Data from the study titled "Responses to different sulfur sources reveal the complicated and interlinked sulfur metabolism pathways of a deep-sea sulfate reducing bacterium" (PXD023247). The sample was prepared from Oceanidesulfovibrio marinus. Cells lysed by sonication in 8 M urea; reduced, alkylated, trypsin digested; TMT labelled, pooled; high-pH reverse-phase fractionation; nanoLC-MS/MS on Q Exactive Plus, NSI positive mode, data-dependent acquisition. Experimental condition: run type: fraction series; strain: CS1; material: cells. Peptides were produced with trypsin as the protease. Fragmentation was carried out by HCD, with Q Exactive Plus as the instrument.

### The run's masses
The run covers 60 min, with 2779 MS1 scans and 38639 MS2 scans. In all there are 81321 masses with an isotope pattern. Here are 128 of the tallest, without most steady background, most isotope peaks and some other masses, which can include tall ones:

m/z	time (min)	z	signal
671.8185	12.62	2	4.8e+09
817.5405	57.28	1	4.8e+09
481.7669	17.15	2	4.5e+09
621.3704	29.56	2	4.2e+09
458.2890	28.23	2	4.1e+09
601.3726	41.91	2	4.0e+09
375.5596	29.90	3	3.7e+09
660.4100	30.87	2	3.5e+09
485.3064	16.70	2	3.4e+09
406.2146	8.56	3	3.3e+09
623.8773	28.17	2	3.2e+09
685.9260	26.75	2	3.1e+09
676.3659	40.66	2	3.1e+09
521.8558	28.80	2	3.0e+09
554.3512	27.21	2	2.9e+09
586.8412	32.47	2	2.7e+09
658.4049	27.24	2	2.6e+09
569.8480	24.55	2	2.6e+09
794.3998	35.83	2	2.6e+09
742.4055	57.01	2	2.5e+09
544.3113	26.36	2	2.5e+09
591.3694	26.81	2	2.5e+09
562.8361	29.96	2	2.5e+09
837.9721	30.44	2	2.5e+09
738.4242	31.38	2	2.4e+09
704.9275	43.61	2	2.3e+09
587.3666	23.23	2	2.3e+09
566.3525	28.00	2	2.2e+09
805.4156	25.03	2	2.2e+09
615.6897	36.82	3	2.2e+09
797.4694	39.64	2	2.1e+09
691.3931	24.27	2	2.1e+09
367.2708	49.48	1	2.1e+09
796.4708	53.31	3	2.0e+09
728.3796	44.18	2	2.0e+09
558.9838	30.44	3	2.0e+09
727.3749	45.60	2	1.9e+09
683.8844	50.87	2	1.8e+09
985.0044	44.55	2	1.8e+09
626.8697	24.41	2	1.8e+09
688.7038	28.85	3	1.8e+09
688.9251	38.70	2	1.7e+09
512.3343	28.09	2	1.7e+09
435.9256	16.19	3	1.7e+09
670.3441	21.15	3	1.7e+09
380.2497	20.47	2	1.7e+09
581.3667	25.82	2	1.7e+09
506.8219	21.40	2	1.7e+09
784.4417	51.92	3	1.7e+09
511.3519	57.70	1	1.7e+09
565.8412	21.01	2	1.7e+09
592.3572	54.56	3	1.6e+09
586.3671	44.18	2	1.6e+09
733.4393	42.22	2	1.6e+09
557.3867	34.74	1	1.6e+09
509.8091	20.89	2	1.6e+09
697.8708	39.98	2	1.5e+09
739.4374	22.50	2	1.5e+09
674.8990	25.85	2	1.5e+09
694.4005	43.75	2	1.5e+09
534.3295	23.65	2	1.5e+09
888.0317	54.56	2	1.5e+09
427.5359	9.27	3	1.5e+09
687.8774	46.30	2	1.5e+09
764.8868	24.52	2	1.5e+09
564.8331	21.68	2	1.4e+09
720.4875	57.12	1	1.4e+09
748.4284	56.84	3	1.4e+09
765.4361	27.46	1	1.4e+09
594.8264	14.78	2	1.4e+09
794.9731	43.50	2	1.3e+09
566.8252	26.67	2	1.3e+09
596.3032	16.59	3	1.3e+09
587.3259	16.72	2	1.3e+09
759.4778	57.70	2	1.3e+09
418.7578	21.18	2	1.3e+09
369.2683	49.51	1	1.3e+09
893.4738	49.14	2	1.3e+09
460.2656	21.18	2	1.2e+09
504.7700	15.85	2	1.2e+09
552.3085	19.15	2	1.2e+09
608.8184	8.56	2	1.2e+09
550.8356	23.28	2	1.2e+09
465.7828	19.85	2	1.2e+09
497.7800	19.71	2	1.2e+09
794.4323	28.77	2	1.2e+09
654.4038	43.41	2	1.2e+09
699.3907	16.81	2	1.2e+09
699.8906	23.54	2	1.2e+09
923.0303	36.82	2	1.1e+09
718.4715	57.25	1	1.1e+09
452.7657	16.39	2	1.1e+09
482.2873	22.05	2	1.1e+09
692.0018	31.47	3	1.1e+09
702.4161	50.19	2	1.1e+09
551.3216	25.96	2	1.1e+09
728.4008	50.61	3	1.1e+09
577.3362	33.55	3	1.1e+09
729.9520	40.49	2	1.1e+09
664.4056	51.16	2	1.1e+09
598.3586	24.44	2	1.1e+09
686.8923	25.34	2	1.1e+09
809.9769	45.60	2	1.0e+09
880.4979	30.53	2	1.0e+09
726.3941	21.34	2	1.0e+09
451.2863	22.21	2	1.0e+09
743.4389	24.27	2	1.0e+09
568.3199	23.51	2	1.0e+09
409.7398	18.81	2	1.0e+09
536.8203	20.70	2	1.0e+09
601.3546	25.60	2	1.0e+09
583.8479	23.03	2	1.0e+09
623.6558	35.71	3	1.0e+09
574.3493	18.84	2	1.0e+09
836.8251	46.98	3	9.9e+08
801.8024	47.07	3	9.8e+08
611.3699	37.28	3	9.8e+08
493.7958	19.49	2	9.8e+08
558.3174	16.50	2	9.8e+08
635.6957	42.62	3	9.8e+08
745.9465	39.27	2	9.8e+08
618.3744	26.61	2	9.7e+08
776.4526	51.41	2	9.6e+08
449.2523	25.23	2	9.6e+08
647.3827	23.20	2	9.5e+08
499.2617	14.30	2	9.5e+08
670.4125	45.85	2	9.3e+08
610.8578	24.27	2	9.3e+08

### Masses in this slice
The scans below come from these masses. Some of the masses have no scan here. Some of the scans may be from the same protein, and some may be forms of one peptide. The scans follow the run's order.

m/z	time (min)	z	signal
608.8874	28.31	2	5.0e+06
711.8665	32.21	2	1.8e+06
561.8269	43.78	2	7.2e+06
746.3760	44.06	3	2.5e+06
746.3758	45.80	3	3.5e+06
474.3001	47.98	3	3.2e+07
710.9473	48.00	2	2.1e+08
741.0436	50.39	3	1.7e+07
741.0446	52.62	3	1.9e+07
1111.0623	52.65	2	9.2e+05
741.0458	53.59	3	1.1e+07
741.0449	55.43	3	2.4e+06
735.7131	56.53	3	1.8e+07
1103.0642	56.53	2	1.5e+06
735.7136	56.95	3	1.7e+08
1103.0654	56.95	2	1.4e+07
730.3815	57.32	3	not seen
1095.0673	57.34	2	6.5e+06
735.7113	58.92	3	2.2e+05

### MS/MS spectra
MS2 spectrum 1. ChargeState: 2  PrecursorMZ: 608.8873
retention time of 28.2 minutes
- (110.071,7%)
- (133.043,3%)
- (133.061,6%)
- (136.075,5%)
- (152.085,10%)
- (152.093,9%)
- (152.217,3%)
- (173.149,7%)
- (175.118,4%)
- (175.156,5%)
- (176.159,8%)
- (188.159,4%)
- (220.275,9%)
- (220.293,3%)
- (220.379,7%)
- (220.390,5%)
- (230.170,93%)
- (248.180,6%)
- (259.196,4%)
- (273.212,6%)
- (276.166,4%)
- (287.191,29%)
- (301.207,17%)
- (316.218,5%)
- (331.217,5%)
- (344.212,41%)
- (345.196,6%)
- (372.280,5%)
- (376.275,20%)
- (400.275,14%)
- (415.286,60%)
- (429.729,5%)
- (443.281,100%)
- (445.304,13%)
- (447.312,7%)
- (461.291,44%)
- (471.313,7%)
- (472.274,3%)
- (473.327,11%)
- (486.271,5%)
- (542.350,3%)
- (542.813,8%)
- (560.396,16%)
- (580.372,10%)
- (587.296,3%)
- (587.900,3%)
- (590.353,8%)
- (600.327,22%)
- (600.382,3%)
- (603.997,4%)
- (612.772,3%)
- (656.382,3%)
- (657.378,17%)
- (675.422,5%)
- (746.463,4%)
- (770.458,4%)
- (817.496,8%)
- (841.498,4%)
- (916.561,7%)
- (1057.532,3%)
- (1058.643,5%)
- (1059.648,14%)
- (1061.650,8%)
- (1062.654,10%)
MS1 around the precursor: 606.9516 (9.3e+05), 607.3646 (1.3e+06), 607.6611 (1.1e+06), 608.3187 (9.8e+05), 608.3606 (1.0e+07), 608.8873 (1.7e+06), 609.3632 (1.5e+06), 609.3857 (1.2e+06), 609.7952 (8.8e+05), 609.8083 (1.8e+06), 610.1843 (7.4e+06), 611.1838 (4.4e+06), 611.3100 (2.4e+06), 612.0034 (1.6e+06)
Possible peptides:
1. (tmt)-AVAADLAK(tmt) [high]
Fragment annotation:
* 230.170 = intact tag
* 273.212 = a1
* 301.207 = b1
* 372.280 = a2
* 376.275 = y1
* 400.275 = b2
* 447.312 = y2
* 471.313 = b3
* 542.350 = b4
* 560.396 = y3
* 657.378 = b5
* 675.422 = y4
* 746.463 = y5
* 770.458 = b6
* 817.496 = y6
* 841.498 = b7
* 916.561 = y7

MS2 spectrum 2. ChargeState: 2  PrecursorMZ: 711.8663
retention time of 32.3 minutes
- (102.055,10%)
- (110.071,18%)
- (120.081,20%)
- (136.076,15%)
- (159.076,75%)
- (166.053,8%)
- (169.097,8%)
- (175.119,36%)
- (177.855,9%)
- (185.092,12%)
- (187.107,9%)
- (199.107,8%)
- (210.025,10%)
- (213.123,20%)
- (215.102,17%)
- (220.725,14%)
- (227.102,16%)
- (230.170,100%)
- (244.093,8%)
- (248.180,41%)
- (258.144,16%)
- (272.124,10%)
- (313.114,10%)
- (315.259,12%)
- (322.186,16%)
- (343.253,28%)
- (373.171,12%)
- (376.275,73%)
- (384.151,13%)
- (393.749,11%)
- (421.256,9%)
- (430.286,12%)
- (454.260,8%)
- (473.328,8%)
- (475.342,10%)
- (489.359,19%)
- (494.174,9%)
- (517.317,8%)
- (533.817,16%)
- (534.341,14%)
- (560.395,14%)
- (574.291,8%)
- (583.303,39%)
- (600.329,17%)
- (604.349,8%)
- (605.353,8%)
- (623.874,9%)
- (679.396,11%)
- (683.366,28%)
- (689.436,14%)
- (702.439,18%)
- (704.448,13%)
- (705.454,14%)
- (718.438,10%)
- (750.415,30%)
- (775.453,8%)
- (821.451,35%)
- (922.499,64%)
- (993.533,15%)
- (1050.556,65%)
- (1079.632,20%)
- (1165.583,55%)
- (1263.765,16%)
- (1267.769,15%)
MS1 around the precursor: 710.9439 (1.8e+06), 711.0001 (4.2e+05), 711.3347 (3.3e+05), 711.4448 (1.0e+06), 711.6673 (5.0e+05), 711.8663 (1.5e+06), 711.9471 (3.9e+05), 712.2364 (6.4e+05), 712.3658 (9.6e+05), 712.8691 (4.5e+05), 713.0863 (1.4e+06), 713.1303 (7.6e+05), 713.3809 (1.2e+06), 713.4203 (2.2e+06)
Possible peptides:
1. SAVDGATASELVFR [high]
Fragment annotation:
* 102.055 = E immonium
* 120.081 = F immonium
* 159.076 = b2
* 175.119 = y1
* 244.093 = int. DGA
* 258.144 = b3
* 272.124 = int. VDG
* 322.186 = y2
* 373.171 = b4
* 421.256 = y3
* 517.317 = y4-NH3
* 534.341 = y4
* 574.291 = y11-H2O++
* 750.415 = y6
* 821.451 = y7
* 922.499 = y8
* 993.533 = y9
* 1050.556 = y10
* 1165.583 = y11

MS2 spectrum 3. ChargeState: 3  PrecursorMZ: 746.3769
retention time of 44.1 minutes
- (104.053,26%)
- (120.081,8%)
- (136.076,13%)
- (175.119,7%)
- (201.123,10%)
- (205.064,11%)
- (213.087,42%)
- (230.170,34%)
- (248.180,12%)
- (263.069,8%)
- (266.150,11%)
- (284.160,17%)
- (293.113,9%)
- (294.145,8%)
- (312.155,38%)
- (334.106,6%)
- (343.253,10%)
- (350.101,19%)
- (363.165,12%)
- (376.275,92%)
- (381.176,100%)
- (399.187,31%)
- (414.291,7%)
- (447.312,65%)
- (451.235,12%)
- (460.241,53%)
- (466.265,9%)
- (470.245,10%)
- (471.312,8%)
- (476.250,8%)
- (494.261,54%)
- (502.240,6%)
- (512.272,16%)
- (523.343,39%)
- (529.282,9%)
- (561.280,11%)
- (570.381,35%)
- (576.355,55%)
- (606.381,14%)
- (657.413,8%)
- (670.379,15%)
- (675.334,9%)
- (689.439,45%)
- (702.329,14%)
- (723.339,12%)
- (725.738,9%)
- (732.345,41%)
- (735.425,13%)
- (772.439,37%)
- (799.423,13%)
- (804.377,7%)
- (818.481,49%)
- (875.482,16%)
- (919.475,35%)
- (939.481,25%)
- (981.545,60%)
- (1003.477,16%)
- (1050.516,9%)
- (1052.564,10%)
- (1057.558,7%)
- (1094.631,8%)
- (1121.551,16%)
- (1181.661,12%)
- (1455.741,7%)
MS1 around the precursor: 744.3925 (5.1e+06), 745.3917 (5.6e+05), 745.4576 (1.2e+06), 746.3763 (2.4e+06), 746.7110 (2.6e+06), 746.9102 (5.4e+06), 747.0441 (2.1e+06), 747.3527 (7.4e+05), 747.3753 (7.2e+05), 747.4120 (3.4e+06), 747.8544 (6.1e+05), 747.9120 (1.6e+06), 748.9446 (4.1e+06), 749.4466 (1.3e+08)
Possible peptides:
1. (tmt)-IAGVSDM(ox)MALGM(diox)EMFK(tmt) [low]
2. (tmt)-IAGVSDM(ox)MALGMEM(diox)FK(tmt) [very low]
Localization is not certain.
Fragment annotation, assuming the first:
* 104.053 = M immonium
* 120.081 = F immonium
* 230.170 = intact tag
* 343.253 = b1
* 350.101 = int. SDM(ox)
* 376.275 = y1
* 414.291 = b2
* 471.312 = b3
* 502.240 = y6++
* 523.343 = y2
* 570.381 = b4
* 657.413 = b5
* 772.439 = b6
* 919.475 = b7
* 1003.477 = y6
* 1050.516 = b8
* 1057.558 = b9-CH4SO
* 1121.551 = b9

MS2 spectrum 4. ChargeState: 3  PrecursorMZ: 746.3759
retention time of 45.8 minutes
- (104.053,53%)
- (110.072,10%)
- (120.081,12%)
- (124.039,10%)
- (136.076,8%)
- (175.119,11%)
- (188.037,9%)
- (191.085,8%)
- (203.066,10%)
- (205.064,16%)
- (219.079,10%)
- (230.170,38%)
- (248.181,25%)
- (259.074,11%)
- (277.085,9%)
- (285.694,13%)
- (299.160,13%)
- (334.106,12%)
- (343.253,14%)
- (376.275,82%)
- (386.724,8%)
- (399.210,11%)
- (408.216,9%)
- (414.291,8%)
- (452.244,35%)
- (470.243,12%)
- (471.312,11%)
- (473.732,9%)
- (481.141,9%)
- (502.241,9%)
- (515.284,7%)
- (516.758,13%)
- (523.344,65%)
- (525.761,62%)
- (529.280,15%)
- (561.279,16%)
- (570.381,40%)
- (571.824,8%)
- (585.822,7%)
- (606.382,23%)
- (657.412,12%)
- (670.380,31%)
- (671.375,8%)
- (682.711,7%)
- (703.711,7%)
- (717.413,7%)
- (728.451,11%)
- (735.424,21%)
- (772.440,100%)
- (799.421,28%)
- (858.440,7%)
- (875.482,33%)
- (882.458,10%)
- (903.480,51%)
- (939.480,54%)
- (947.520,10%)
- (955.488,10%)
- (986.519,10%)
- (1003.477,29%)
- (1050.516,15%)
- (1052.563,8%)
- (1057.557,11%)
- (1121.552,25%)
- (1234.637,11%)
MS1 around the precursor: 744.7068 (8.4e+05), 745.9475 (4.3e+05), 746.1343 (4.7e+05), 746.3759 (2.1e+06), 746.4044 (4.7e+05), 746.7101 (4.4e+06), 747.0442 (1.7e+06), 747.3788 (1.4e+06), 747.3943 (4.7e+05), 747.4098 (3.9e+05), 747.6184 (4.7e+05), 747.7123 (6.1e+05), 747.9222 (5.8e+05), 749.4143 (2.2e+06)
Possible peptides:
1. (tmt)-IAGVSDMM(ox)ALGM(diox)EMFK(tmt) [medium]
2. (tmt)-IAGVSDMM(ox)ALGMEM(diox)FK(tmt) [very low]
Localization is not certain.
Fragment annotation, assuming the first:
* 104.053 = M immonium
* 120.081 = F immonium
* 191.085 = int. M(ox)A-CO
* 203.066 = int. SD
* 219.079 = int. M(ox)A
* 230.170 = intact tag
* 334.106 = int. SDM
* 343.253 = b1
* 376.275 = y1
* 414.291 = b2
* 471.312 = b3
* 473.732 = y5++
* 481.141 = int. SDMM(ox)
* 502.241 = y6++
* 523.344 = y2
* 570.381 = b4
* 657.412 = b5
* 772.440 = b6
* 875.482 = a7
* 903.480 = b7
* 986.519 = b8-CH4SO
* 1003.477 = y6
* 1050.516 = b8
* 1057.557 = b9-CH4SO
* 1121.552 = b9
* 1234.637 = b10

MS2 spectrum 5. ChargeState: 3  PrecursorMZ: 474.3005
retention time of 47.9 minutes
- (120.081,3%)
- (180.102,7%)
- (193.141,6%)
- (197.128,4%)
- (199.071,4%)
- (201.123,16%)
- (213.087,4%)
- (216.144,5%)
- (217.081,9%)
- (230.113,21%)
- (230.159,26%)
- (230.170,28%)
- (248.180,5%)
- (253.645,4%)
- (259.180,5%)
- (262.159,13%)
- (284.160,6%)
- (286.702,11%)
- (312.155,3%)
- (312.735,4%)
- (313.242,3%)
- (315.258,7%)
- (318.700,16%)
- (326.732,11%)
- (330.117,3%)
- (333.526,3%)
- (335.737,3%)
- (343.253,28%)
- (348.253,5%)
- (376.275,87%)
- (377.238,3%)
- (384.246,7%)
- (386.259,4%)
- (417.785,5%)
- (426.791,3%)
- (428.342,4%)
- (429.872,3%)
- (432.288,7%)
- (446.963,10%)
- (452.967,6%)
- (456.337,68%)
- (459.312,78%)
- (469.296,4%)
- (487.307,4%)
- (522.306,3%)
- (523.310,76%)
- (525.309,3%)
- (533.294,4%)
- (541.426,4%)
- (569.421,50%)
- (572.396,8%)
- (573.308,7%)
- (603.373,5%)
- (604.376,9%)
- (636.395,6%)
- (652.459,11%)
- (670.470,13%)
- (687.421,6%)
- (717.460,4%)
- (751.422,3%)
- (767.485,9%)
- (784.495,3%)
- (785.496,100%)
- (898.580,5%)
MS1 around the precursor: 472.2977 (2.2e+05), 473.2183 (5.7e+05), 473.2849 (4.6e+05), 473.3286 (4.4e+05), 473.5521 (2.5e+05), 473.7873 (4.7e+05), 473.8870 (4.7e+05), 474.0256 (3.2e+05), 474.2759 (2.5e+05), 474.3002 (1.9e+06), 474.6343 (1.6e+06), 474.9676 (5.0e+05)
Possible peptides:
1. (tmt)-LLLTDIM(ox)K(tmt) [high]
Fragment annotation:
* 199.071 = int. TD-H2O
* 217.081 = int. TD
* 230.159 = y2-CH4SO++
* 230.170 = intact tag
* 253.645 = y2-NH3++
* 262.159 = y2++
* 286.702 = y3-CH4SO++
* 315.258 = a1
* 318.700 = y3++
* 343.253 = b1
* 376.275 = y1
* 428.342 = a2
* 452.967 = parent-CH4SO+++
* 456.337 = b2
* 459.312 = y2-CH4SO
* 523.310 = y2
* 541.426 = a3
* 569.421 = b3
* 572.396 = y3-CH4SO
* 636.395 = y3
* 652.459 = b4-H2O
* 670.470 = b4
* 687.421 = y4-CH4SO
* 751.422 = y4
* 767.485 = b5-H2O
* 785.496 = b5
* 898.580 = b6

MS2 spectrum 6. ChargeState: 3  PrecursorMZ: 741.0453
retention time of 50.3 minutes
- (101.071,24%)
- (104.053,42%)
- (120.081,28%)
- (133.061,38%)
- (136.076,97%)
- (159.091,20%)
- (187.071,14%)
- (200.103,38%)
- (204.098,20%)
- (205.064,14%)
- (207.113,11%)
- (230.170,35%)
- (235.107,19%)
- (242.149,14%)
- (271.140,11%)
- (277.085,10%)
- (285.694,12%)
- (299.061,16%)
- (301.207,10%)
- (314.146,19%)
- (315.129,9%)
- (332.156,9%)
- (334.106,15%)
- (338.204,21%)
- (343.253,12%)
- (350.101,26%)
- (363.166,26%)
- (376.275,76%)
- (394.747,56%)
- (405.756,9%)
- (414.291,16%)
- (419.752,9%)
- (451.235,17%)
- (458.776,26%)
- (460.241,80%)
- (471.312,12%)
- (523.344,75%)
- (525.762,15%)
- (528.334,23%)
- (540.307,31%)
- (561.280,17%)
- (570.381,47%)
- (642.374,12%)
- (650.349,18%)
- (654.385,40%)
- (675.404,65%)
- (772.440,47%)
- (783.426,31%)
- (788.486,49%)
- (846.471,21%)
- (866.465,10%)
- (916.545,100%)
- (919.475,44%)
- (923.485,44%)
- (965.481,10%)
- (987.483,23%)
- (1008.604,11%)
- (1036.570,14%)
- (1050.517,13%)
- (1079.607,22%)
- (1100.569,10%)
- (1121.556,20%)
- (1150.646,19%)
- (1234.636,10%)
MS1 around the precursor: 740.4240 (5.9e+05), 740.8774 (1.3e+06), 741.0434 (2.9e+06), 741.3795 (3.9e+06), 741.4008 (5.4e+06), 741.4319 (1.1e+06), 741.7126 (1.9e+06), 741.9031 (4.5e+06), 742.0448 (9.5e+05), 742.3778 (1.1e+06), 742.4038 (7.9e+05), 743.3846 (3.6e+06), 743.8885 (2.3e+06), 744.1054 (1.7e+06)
Possible peptides:
1. (tmt)-IAGVSDM(ox)MALGM(ox)EMFK(tmt) [high]
Fragment annotation:
* 104.053 = M immonium
* 120.081 = F immonium
* 230.170 = intact tag
* 242.149 = int. ALG
* 334.106 = int. GM(ox)E
* 343.253 = b1
* 350.101 = int. SDM(ox)
* 376.275 = y1
* 414.291 = b2
* 471.312 = b3
* 523.344 = y2
* 570.381 = b4
* 654.385 = y3
* 772.440 = b6
* 783.426 = y4
* 866.465 = y5-CH4SO
* 919.475 = b7
* 923.485 = y6-CH4SO
* 987.483 = y6
* 1036.570 = y7-CH4SO
* 1050.517 = b8
* 1100.569 = y7
* 1121.556 = b9
* 1234.636 = b10

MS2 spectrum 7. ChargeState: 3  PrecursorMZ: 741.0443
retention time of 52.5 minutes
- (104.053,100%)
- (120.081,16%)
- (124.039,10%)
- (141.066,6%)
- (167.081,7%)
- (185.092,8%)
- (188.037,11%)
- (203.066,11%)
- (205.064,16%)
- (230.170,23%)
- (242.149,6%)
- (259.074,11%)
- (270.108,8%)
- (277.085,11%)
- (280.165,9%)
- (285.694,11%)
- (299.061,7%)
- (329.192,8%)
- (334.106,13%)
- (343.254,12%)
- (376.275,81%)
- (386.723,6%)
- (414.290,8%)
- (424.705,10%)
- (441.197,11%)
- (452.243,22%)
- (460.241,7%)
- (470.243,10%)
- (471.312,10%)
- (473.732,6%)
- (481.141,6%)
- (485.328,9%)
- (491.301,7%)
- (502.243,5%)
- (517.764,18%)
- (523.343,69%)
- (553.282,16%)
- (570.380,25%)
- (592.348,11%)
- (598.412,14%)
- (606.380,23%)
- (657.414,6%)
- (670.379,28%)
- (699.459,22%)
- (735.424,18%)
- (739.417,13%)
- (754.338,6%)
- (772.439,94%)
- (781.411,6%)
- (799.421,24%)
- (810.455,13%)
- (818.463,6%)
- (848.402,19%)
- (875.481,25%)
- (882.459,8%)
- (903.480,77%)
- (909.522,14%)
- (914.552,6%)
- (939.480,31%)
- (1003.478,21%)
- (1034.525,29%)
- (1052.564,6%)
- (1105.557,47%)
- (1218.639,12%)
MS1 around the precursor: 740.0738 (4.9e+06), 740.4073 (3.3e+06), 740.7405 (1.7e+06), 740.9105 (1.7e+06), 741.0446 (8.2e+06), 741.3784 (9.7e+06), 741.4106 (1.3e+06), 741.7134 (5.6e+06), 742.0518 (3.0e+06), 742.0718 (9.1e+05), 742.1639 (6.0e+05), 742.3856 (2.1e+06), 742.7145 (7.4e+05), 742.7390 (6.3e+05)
Same precursor as scan 6, but 2 min later. A modification may sit on another residue here, which would move the fragments between the two sites. Recurring here: that scan's b1, b2, b3, b4, b6, y1 and y2.
Possible peptides:
1. (tmt)-IAGVSDMMALGM(ox)EM(ox)FK(tmt) [high]
Fragment annotation:
* 104.053 = M immonium
* 120.081 = F immonium
* 203.066 = int. SD
* 205.064 = int. GM(ox)
* 230.170 = intact tag
* 242.149 = int. ALG
* 259.074 = int. M(ox)E-H2O
* 277.085 = int. M(ox)E
* 334.106 = int. SDM
* 343.254 = b1
* 376.275 = y1
* 414.290 = b2
* 470.243 = y6-CH4SO++
* 471.312 = b3
* 473.732 = y5++
* 481.141 = int. GM(ox)EM(ox)
* 502.243 = y6++
* 523.343 = y2
* 570.380 = b4
* 606.380 = y3-CH4SO
* 657.414 = b5
* 670.379 = y3
* 735.424 = y4-CH4SO
* 772.439 = b6
* 781.411 = y4-H2O
* 799.421 = y4
* 875.481 = a7
* 882.459 = y5-CH4SO
* 903.480 = b7
* 939.480 = y6-CH4SO
* 1003.478 = y6
* 1034.525 = b8
* 1052.564 = y7-CH4SO
* 1105.557 = b9
* 1218.639 = b10

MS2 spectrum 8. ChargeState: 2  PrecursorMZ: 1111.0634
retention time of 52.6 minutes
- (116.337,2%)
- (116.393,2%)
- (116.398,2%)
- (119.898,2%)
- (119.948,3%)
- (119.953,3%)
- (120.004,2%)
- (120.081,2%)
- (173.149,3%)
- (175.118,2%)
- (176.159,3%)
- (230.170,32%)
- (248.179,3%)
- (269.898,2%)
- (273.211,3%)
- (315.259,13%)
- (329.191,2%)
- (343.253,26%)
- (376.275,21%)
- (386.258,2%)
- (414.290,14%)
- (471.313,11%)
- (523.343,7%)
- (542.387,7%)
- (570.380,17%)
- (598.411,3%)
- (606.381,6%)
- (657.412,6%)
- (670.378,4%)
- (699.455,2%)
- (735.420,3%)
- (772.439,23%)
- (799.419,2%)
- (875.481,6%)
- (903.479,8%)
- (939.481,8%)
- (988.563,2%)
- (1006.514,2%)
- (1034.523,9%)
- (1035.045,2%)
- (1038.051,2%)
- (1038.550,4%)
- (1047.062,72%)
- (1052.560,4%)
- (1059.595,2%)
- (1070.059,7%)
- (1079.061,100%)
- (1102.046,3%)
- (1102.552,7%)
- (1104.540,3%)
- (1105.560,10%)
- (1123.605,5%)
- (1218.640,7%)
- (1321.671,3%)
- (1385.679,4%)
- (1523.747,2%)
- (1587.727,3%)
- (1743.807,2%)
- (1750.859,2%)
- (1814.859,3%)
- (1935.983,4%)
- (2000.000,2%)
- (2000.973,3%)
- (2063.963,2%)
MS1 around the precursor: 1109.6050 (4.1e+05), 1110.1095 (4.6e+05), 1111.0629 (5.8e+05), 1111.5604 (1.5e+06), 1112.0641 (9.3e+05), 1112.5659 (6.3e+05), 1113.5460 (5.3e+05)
Same neutral mass as scan 7, in a different charge state and at about the same time. Recurring here: scan 7's b7, b8, b9, b10, y1, y2, y3 and y4.
Possible peptides:
1. (tmt)-IAGVSDMMALGM(ox)EM(ox)FK(tmt) [high]
Fragment annotation:
* 120.081 = F immonium
* 230.170 = intact tag
* 315.259 = a1
* 343.253 = b1
* 376.275 = y1
* 414.290 = b2
* 471.313 = b3
* 523.343 = y2
* 542.387 = a4
* 570.380 = b4
* 606.381 = y3-CH4SO
* 657.412 = b5
* 670.378 = y3
* 735.420 = y4-CH4SO
* 772.439 = b6
* 799.419 = y4
* 875.481 = a7
* 903.479 = b7
* 939.481 = y6-CH4SO
* 1034.523 = b8
* 1052.560 = y7-CH4SO
* 1079.061 = parent-CH4SO++
* 1102.046 = parent-H2O++
* 1102.552 = parent-NH3++
* 1105.560 = b9
* 1123.605 = y8-CH4SO
* 1218.640 = b10
* 1385.679 = y10-CH4SO
* 1814.859 = y15-CH4SO

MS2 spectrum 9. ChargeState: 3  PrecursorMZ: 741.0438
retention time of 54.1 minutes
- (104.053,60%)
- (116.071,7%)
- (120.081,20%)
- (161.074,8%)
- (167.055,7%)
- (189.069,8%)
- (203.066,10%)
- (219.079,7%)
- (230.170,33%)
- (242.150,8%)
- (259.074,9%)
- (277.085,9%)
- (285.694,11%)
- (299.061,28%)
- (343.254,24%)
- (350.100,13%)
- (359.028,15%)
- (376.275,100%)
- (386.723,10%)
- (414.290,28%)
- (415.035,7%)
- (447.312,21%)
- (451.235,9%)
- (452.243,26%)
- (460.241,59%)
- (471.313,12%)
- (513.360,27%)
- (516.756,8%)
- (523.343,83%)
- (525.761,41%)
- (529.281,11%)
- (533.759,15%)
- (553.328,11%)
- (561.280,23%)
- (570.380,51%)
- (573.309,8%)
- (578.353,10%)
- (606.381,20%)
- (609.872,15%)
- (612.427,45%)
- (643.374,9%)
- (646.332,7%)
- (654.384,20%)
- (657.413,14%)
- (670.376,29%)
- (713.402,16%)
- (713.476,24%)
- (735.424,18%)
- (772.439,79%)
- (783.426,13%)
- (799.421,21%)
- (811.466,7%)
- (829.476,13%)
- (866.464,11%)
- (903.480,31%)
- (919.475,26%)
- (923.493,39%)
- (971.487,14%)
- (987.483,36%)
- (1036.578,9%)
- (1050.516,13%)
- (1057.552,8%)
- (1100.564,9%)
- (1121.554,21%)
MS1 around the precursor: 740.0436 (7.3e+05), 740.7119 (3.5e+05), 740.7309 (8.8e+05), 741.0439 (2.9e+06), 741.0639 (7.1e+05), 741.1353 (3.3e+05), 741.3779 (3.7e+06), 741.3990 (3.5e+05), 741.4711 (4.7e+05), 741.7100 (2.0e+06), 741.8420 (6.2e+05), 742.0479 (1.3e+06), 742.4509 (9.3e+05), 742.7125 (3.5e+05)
Possible peptides:
1. (tmt)-IAGVSDM(ox)MALGM(ox)EMFK(tmt) [very low]
2. (tmt)-IAGVSDMM(ox)ALGM(ox)EMFK(tmt) [very low]
3. (tmt)-IAGVSDM(ox)MALGMEM(ox)FK(tmt) [very low]
4. (tmt)-IAGVSDMM(ox)ALGMEM(ox)FK(tmt) [very low]
Localization is not certain.
Fragment annotation, assuming the first:
* 104.053 = M immonium
* 120.081 = F immonium
* 203.066 = int. SD
* 230.170 = intact tag
* 242.150 = int. ALG
* 259.074 = int. M(ox)E-H2O
* 277.085 = int. M(ox)E
* 343.254 = b1
* 350.100 = int. SDM(ox)
* 376.275 = y1
* 414.290 = b2
* 471.313 = b3
* 523.343 = y2
* 570.380 = b4
* 654.384 = y3
* 657.413 = b5
* 772.439 = b6
* 783.426 = y4
* 866.464 = y5-CH4SO
* 919.475 = b7
* 987.483 = y6
* 1050.516 = b8
* 1057.552 = b9-CH4SO
* 1100.564 = y7
* 1121.554 = b9

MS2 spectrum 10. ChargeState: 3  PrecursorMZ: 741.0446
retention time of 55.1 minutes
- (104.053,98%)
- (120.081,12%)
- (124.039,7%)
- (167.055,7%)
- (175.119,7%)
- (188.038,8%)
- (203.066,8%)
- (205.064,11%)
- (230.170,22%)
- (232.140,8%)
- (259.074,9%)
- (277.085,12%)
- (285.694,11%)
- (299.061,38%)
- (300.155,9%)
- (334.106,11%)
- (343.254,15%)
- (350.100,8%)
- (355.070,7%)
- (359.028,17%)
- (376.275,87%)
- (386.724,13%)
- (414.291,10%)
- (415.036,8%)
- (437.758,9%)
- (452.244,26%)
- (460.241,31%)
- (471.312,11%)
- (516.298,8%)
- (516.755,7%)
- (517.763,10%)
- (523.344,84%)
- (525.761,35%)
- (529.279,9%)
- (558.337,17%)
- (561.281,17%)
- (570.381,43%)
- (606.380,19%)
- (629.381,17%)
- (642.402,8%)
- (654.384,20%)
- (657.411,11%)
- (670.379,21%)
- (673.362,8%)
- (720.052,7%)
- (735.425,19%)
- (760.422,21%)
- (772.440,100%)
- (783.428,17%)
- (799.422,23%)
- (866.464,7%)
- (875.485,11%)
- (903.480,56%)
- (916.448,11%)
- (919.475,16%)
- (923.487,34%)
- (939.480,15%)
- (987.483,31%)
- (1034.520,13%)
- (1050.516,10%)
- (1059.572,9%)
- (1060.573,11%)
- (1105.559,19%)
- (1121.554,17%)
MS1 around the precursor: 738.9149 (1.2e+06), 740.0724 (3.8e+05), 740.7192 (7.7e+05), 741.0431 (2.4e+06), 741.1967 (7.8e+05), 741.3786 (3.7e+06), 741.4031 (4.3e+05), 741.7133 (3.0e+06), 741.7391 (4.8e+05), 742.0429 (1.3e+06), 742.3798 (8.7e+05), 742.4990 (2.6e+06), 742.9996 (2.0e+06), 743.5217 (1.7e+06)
Possible peptides:
1. (tmt)-IAGVSDMM(ox)ALGM(ox)EMFK(tmt) [very low]
2. (tmt)-IAGVSDM(ox)MALGM(ox)EMFK(tmt) [very low]
3. (tmt)-IAGVSDMM(ox)ALGMEM(ox)FK(tmt) [very low]
4. (tmt)-IAGVSDM(ox)MALGMEM(ox)FK(tmt) [very low]
Localization is not certain.
Fragment annotation, assuming the first:
* 104.053 = M immonium
* 120.081 = F immonium
* 203.066 = int. SD
* 205.064 = int. GM(ox)
* 230.170 = intact tag
* 259.074 = int. M(ox)E-H2O
* 277.085 = int. M(ox)E
* 334.106 = int. SDM
* 343.254 = b1
* 376.275 = y1
* 414.291 = b2
* 471.312 = b3
* 523.344 = y2
* 570.381 = b4
* 654.384 = y3
* 657.411 = b5
* 772.440 = b6
* 783.428 = y4
* 866.464 = y5-CH4SO
* 875.485 = a7
* 903.480 = b7
* 923.487 = y6-CH4SO
* 987.483 = y6
* 1050.516 = b8
* 1121.554 = b9

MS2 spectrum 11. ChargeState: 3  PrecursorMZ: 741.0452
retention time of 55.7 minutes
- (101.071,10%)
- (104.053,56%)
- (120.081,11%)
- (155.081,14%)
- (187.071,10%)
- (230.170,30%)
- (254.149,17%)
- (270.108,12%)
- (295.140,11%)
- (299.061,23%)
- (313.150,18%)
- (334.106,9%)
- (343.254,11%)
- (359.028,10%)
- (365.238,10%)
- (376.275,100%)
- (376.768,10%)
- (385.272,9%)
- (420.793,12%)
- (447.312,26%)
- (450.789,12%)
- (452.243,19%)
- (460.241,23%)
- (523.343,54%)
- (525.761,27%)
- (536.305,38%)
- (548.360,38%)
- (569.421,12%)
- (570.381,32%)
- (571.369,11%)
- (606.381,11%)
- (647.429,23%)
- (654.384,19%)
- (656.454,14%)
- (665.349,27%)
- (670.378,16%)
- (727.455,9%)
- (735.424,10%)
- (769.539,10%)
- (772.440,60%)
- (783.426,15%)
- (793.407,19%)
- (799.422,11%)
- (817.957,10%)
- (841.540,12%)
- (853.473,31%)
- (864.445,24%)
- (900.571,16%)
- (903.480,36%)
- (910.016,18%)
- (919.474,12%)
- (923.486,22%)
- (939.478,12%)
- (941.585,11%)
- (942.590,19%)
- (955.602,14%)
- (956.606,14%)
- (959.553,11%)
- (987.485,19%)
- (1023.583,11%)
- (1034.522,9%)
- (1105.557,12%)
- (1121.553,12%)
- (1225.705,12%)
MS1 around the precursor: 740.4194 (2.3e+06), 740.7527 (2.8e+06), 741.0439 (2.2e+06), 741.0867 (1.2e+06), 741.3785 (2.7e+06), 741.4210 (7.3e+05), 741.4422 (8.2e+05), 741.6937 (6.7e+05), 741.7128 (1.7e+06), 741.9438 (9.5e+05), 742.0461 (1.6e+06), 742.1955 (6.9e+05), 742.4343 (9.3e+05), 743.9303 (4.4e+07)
Possible peptides:
1. (tmt)-IAGVSDMM(ox)ALGM(ox)EMFK(tmt) [low]
2. (tmt)-IAGVSDMM(ox)ALGMEM(ox)FK(tmt) [very low]
3. (tmt)-IAGVSDM(ox)MALGM(ox)EMFK(tmt) [very low]
4. (tmt)-IAGVSDM(ox)MALGMEM(ox)FK(tmt) [very low]
Localization is not certain.
Fragment annotation, assuming the first:
* 104.053 = M immonium
* 120.081 = F immonium
* 230.170 = intact tag
* 334.106 = int. SDM
* 343.254 = b1
* 376.275 = y1
* 523.343 = y2
* 570.381 = b4
* 654.384 = y3
* 772.440 = b6
* 783.426 = y4
* 903.480 = b7
* 923.486 = y6-CH4SO
* 987.485 = y6
* 1121.553 = b9

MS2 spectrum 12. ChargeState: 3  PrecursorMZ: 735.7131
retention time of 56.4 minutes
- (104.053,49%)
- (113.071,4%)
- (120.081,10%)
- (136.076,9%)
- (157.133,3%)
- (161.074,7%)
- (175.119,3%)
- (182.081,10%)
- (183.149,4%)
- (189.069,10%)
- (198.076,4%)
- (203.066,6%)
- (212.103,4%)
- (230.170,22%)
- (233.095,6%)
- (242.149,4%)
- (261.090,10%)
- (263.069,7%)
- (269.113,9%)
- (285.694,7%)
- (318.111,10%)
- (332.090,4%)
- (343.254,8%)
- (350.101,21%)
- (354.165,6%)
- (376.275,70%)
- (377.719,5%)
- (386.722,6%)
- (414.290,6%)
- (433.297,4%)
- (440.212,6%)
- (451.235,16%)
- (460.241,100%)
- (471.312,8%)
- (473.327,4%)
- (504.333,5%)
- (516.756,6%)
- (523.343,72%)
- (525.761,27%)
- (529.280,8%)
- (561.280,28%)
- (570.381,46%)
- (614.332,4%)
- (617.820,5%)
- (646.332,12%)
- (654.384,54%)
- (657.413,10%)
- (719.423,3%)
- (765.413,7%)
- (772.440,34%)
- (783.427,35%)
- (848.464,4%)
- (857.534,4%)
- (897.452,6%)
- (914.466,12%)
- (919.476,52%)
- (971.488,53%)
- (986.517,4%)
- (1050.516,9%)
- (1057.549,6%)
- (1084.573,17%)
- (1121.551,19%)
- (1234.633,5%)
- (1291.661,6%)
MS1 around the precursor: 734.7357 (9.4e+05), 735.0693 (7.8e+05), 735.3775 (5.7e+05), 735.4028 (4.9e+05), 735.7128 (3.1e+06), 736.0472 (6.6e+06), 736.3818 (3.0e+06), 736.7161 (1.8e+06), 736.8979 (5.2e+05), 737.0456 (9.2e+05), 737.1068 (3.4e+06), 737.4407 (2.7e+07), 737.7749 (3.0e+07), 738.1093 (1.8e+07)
Against scan 7, the neutral mass is about 15.99 Da lighter. The peaks in common include that scan's b1, b2, b3, b4, b5, b6, y1 and y2. Shifted by that mass: that scan's y3 to 654.384, y4 to 783.427.
Possible peptides:
1. (tmt)-IAGVSDM(ox)MALGMEMFK(tmt) [high]
Fragment annotation:
* 104.053 = M immonium
* 120.081 = F immonium
* 161.074 = int. GM-CO
* 189.069 = int. GM
* 203.066 = int. SD
* 230.170 = intact tag
* 233.095 = int. ME-CO
* 242.149 = int. ALG
* 261.090 = int. ME
* 263.069 = int. DM(ox)
* 318.111 = int. GME
* 332.090 = int. SDM(ox)-H2O
* 343.254 = b1
* 350.101 = int. SDM(ox)
* 376.275 = y1
* 414.290 = b2
* 471.312 = b3
* 523.343 = y2
* 570.381 = b4
* 654.384 = y3
* 657.413 = b5
* 765.413 = y4-H2O
* 772.440 = b6
* 783.427 = y4
* 914.466 = y5
* 919.476 = b7
* 971.488 = y6
* 986.517 = b8-CH4SO
* 1050.516 = b8
* 1057.549 = b9-CH4SO
* 1084.573 = y7
* 1121.551 = b9
* 1234.633 = b10
* 1291.661 = b11

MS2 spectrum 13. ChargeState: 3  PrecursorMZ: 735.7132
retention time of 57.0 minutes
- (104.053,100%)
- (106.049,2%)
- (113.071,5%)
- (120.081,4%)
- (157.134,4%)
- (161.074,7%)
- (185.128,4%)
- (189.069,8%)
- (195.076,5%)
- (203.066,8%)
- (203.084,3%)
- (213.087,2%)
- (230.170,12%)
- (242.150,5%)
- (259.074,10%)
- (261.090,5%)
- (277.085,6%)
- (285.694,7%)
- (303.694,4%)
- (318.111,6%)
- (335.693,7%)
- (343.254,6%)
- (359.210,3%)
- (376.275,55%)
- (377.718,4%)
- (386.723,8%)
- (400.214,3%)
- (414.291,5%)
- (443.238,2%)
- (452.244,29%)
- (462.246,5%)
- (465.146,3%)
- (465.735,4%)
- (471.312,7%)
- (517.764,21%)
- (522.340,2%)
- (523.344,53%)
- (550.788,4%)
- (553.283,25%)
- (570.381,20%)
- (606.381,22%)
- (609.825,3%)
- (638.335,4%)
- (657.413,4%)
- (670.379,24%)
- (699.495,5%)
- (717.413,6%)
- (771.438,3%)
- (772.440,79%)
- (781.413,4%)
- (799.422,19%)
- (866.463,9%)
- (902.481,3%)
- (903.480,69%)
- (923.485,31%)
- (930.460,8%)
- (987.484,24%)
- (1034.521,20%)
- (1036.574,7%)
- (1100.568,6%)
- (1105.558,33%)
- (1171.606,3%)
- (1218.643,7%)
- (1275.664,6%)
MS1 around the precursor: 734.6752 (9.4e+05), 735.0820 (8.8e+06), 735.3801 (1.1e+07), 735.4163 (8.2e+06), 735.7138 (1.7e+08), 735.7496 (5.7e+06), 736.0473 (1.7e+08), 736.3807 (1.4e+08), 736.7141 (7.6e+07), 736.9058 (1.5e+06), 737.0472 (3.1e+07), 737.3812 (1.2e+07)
Same precursor as scan 12. A modification may sit on another residue here, which would move the fragments between the two sites. The peaks in common include that scan's b1, b2, b3, b4, b5, b6, y1 and y2.
Possible peptides:
1. (tmt)-IAGVSDMMALGMEM(ox)FK(tmt) [high]
Fragment annotation:
* 104.053 = M immonium
* 120.081 = F immonium
* 157.134 = int. AL-CO
* 161.074 = int. GM-CO
* 185.128 = int. AL
* 189.069 = int. GM
* 203.066 = int. SD
* 203.084 = int. MA
* 230.170 = intact tag
* 242.150 = int. ALG
* 259.074 = int. EM(ox)-H2O
* 261.090 = int. ME
* 277.085 = int. EM(ox)
* 303.694 = y3-CH4SO++
* 318.111 = int. GME
* 335.693 = y3++
* 343.254 = b1
* 376.275 = y1
* 400.214 = y4++
* 414.291 = b2
* 465.146 = int. SDMM
* 465.735 = y5++
* 471.312 = b3
* 523.344 = y2
* 550.788 = y7++
* 570.381 = b4
* 606.381 = y3-CH4SO
* 657.413 = b5
* 670.379 = y3
* 772.440 = b6
* 781.413 = y4-H2O
* 799.422 = y4
* 866.463 = y5-CH4SO
* 903.480 = b7
* 923.485 = y6-CH4SO
* 930.460 = y5
* 987.484 = y6
* 1034.521 = b8
* 1036.574 = y7-CH4SO
* 1100.568 = y7
* 1105.558 = b9
* 1171.606 = y8
* 1218.643 = b10
* 1275.664 = b11

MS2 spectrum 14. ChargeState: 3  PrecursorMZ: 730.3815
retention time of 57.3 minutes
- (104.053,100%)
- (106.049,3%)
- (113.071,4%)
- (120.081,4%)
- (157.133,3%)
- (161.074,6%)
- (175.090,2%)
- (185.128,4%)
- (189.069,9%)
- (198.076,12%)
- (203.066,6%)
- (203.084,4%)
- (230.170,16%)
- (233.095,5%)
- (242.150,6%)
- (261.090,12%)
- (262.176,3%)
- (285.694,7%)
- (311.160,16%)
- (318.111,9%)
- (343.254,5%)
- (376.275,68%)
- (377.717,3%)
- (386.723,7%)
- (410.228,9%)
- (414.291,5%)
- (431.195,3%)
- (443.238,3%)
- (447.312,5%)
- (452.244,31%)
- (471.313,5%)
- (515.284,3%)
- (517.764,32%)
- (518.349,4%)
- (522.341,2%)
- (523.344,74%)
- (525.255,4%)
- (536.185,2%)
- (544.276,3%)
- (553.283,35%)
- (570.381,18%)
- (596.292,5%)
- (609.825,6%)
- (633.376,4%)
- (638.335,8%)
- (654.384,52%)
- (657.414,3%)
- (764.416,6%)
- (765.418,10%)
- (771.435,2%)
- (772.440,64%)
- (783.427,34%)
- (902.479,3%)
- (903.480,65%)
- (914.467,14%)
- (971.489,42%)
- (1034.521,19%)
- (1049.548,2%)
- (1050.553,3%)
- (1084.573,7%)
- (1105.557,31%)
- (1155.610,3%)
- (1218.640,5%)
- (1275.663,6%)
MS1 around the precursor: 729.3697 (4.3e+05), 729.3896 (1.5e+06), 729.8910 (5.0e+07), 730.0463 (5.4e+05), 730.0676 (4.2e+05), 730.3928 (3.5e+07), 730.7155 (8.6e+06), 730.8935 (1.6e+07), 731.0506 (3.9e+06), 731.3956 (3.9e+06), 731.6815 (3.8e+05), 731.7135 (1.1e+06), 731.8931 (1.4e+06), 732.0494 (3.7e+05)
Relative to scan 12, this peptide measures about 15.99 Da lighter. Shared peaks include scan 12's b6, y1, y2, y3, y4, y5, y6 and y7. Shifted by that mass: scan 12's b7 to 903.480, b8 to 1034.521, b9 to 1105.557, b10 to 1218.640, b11 to 1275.663.
Possible peptides:
1. (tmt)-IAGVSDMMALGMEMFK(tmt) [high]
Fragment annotation:
* 104.053 = M immonium
* 120.081 = F immonium
* 157.133 = int. AL-CO
* 161.074 = int. GM-CO
* 175.090 = int. MA-CO
* 185.128 = int. AL
* 189.069 = int. GM
* 203.066 = int. SD
* 203.084 = int. MA
* 230.170 = intact tag
* 233.095 = int. ME-CO
* 242.150 = int. ALG
* 261.090 = int. ME
* 262.176 = y2++
* 318.111 = int. GME
* 343.254 = b1
* 376.275 = y1
* 414.291 = b2
* 431.195 = int. LGME
* 471.313 = b3
* 523.344 = y2
* 570.381 = b4
* 654.384 = y3
* 657.414 = b5
* 765.418 = y4-H2O
* 772.440 = b6
* 783.427 = y4
* 903.480 = b7
* 914.467 = y5
* 971.489 = y6
* 1034.521 = b8
* 1084.573 = y7
* 1105.557 = b9
* 1155.610 = y8
* 1218.640 = b10
* 1275.663 = b11

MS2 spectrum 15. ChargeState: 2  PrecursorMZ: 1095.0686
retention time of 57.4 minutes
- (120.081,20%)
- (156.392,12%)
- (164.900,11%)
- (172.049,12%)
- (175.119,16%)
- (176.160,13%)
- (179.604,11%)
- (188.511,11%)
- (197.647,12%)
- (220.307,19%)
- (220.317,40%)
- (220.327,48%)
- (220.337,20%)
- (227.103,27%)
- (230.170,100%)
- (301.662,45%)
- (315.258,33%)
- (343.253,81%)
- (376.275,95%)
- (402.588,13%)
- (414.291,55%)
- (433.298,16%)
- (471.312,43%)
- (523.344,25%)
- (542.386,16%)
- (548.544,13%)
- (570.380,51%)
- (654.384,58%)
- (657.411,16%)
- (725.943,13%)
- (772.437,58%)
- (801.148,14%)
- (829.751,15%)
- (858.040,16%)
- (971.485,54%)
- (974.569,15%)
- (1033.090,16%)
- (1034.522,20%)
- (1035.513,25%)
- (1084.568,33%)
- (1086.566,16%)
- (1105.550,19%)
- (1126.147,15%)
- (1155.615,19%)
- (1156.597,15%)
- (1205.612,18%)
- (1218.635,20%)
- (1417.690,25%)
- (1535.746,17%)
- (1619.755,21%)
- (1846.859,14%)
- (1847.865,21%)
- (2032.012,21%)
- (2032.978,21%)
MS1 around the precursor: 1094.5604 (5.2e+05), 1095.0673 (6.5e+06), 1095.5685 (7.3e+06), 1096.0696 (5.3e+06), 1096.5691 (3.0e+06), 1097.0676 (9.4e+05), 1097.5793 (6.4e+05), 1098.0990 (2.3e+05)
The same neutral mass as scan 14, at another charge and at about the same time. The peaks in common include scan 14's b9, b10, y1, y2, y3, y6, y7 and y8.
Possible peptides:
1. (tmt)-IAGVSDMMALGMEMFK(tmt) [high]
Fragment annotation:
* 120.081 = F immonium
* 230.170 = intact tag
* 315.258 = a1
* 343.253 = b1
* 376.275 = y1
* 414.291 = b2
* 471.312 = b3
* 523.344 = y2
* 542.386 = a4
* 570.380 = b4
* 654.384 = y3
* 657.411 = b5
* 772.437 = b6
* 971.485 = y6
* 1034.522 = b8
* 1084.568 = y7
* 1105.550 = b9
* 1155.615 = y8
* 1218.635 = b10
* 1417.690 = y10
* 1535.746 = b13
* 1619.755 = y12
* 1846.859 = y15
* 1847.865 = y15 iso1

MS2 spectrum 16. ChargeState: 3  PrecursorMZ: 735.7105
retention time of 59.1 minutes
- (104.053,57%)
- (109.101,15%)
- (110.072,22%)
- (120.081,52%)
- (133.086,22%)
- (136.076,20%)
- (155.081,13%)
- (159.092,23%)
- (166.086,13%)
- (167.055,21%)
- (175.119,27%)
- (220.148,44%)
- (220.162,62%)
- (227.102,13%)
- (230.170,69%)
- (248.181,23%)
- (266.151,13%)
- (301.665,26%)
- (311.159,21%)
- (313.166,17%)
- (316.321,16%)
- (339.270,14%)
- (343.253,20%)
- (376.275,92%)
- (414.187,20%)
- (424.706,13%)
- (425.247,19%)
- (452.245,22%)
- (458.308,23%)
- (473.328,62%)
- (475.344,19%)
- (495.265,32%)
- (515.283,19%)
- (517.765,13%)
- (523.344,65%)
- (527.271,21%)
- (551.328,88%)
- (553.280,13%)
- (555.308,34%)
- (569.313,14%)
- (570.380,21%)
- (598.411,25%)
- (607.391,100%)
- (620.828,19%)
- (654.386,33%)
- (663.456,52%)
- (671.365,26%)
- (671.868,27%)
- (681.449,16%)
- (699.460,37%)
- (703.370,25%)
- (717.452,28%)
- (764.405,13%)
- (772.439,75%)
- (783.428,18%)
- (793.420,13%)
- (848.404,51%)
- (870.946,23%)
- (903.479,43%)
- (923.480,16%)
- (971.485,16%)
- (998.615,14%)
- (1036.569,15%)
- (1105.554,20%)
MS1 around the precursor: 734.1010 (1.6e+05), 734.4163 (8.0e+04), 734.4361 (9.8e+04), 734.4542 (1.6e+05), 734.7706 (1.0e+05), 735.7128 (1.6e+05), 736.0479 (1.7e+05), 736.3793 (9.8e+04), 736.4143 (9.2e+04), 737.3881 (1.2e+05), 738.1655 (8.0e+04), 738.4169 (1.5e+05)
Same precursor as scan 12, but 3 min later. A modification may sit on another residue here, which would move the fragments between the two sites. Recurring here: that scan's b1, b4, b6, y1, y2, y3 and y4.
Possible peptides:
1. (tmt)-IAGVSDMMALGM(ox)EMFK(tmt) [fairly high]
2. (tmt)-IAGVSDMM(ox)ALGMEMFK(tmt) [very low]
Localization is not certain.
Fragment annotation, assuming the first:
* 104.053 = M immonium
* 120.081 = F immonium
* 230.170 = intact tag
* 343.253 = b1
* 376.275 = y1
* 523.344 = y2
* 570.380 = b4
* 654.386 = y3
* 772.439 = b6
* 783.428 = y4
* 903.479 = b7
* 923.480 = y6-CH4SO
* 1036.569 = y7-CH4SO
* 1105.554 = b9

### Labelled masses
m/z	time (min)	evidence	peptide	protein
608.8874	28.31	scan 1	(tmt)-AVAADLAK(tmt)	inorganic diphosphatase (A0A6M4XCM7)
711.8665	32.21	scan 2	SAVDGATASELVFR	inorganic diphosphatase (A0A6M4XCM7)
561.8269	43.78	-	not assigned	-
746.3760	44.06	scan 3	(tmt)-IAGVSDM(ox)MALGM(diox)EMFK(tmt) (site uncertain)	inorganic diphosphatase (A0A6M4XCM7)
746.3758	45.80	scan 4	(tmt)-IAGVSDMM(ox)ALGM(diox)EMFK(tmt) (site uncertain)	inorganic diphosphatase (A0A6M4XCM7)
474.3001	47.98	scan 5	(tmt)-LLLTDIM(ox)K(tmt)	inorganic diphosphatase (A0A6M4XCM7)
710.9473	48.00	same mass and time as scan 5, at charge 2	(tmt)-LLLTDIM(ox)K(tmt)	inorganic diphosphatase (A0A6M4XCM7)
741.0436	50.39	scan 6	(tmt)-IAGVSDM(ox)MALGM(ox)EMFK(tmt)	inorganic diphosphatase (A0A6M4XCM7)
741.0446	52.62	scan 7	(tmt)-IAGVSDMMALGM(ox)EM(ox)FK(tmt)	inorganic diphosphatase (A0A6M4XCM7)
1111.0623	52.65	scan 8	(tmt)-IAGVSDMMALGM(ox)EM(ox)FK(tmt)	inorganic diphosphatase (A0A6M4XCM7)
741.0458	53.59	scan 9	(tmt)-IAGVSDM(ox)MALGM(ox)EMFK(tmt) (site uncertain)	inorganic diphosphatase (A0A6M4XCM7)
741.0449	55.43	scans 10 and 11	(tmt)-IAGVSDMM(ox)ALGM(ox)EMFK(tmt) (site uncertain)	inorganic diphosphatase (A0A6M4XCM7)
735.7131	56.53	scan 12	(tmt)-IAGVSDM(ox)MALGMEMFK(tmt)	inorganic diphosphatase (A0A6M4XCM7)
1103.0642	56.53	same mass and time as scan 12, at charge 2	(tmt)-IAGVSDM(ox)MALGMEMFK(tmt)	inorganic diphosphatase (A0A6M4XCM7)
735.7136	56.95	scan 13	(tmt)-IAGVSDMMALGMEM(ox)FK(tmt)	inorganic diphosphatase (A0A6M4XCM7)
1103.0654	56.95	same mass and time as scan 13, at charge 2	(tmt)-IAGVSDMMALGMEM(ox)FK(tmt)	inorganic diphosphatase (A0A6M4XCM7)
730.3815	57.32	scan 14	(tmt)-IAGVSDMMALGMEMFK(tmt)	inorganic diphosphatase (A0A6M4XCM7)
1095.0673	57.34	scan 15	(tmt)-IAGVSDMMALGMEMFK(tmt)	inorganic diphosphatase (A0A6M4XCM7)
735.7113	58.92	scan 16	(tmt)-IAGVSDMMALGM(ox)EMFK(tmt) (site uncertain)	inorganic diphosphatase (A0A6M4XCM7)

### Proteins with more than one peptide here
- Scans 1, 2, 3, 4, 5, 6, 7, 8, 9, 10, 11, 12, 13, 14, 15 and 16: 4 peptides of inorganic diphosphatase (DQK91_20870, A0A6M4XCM7). These scans cover residues 161-184, 187-200 and 249-256 of its 306 residues.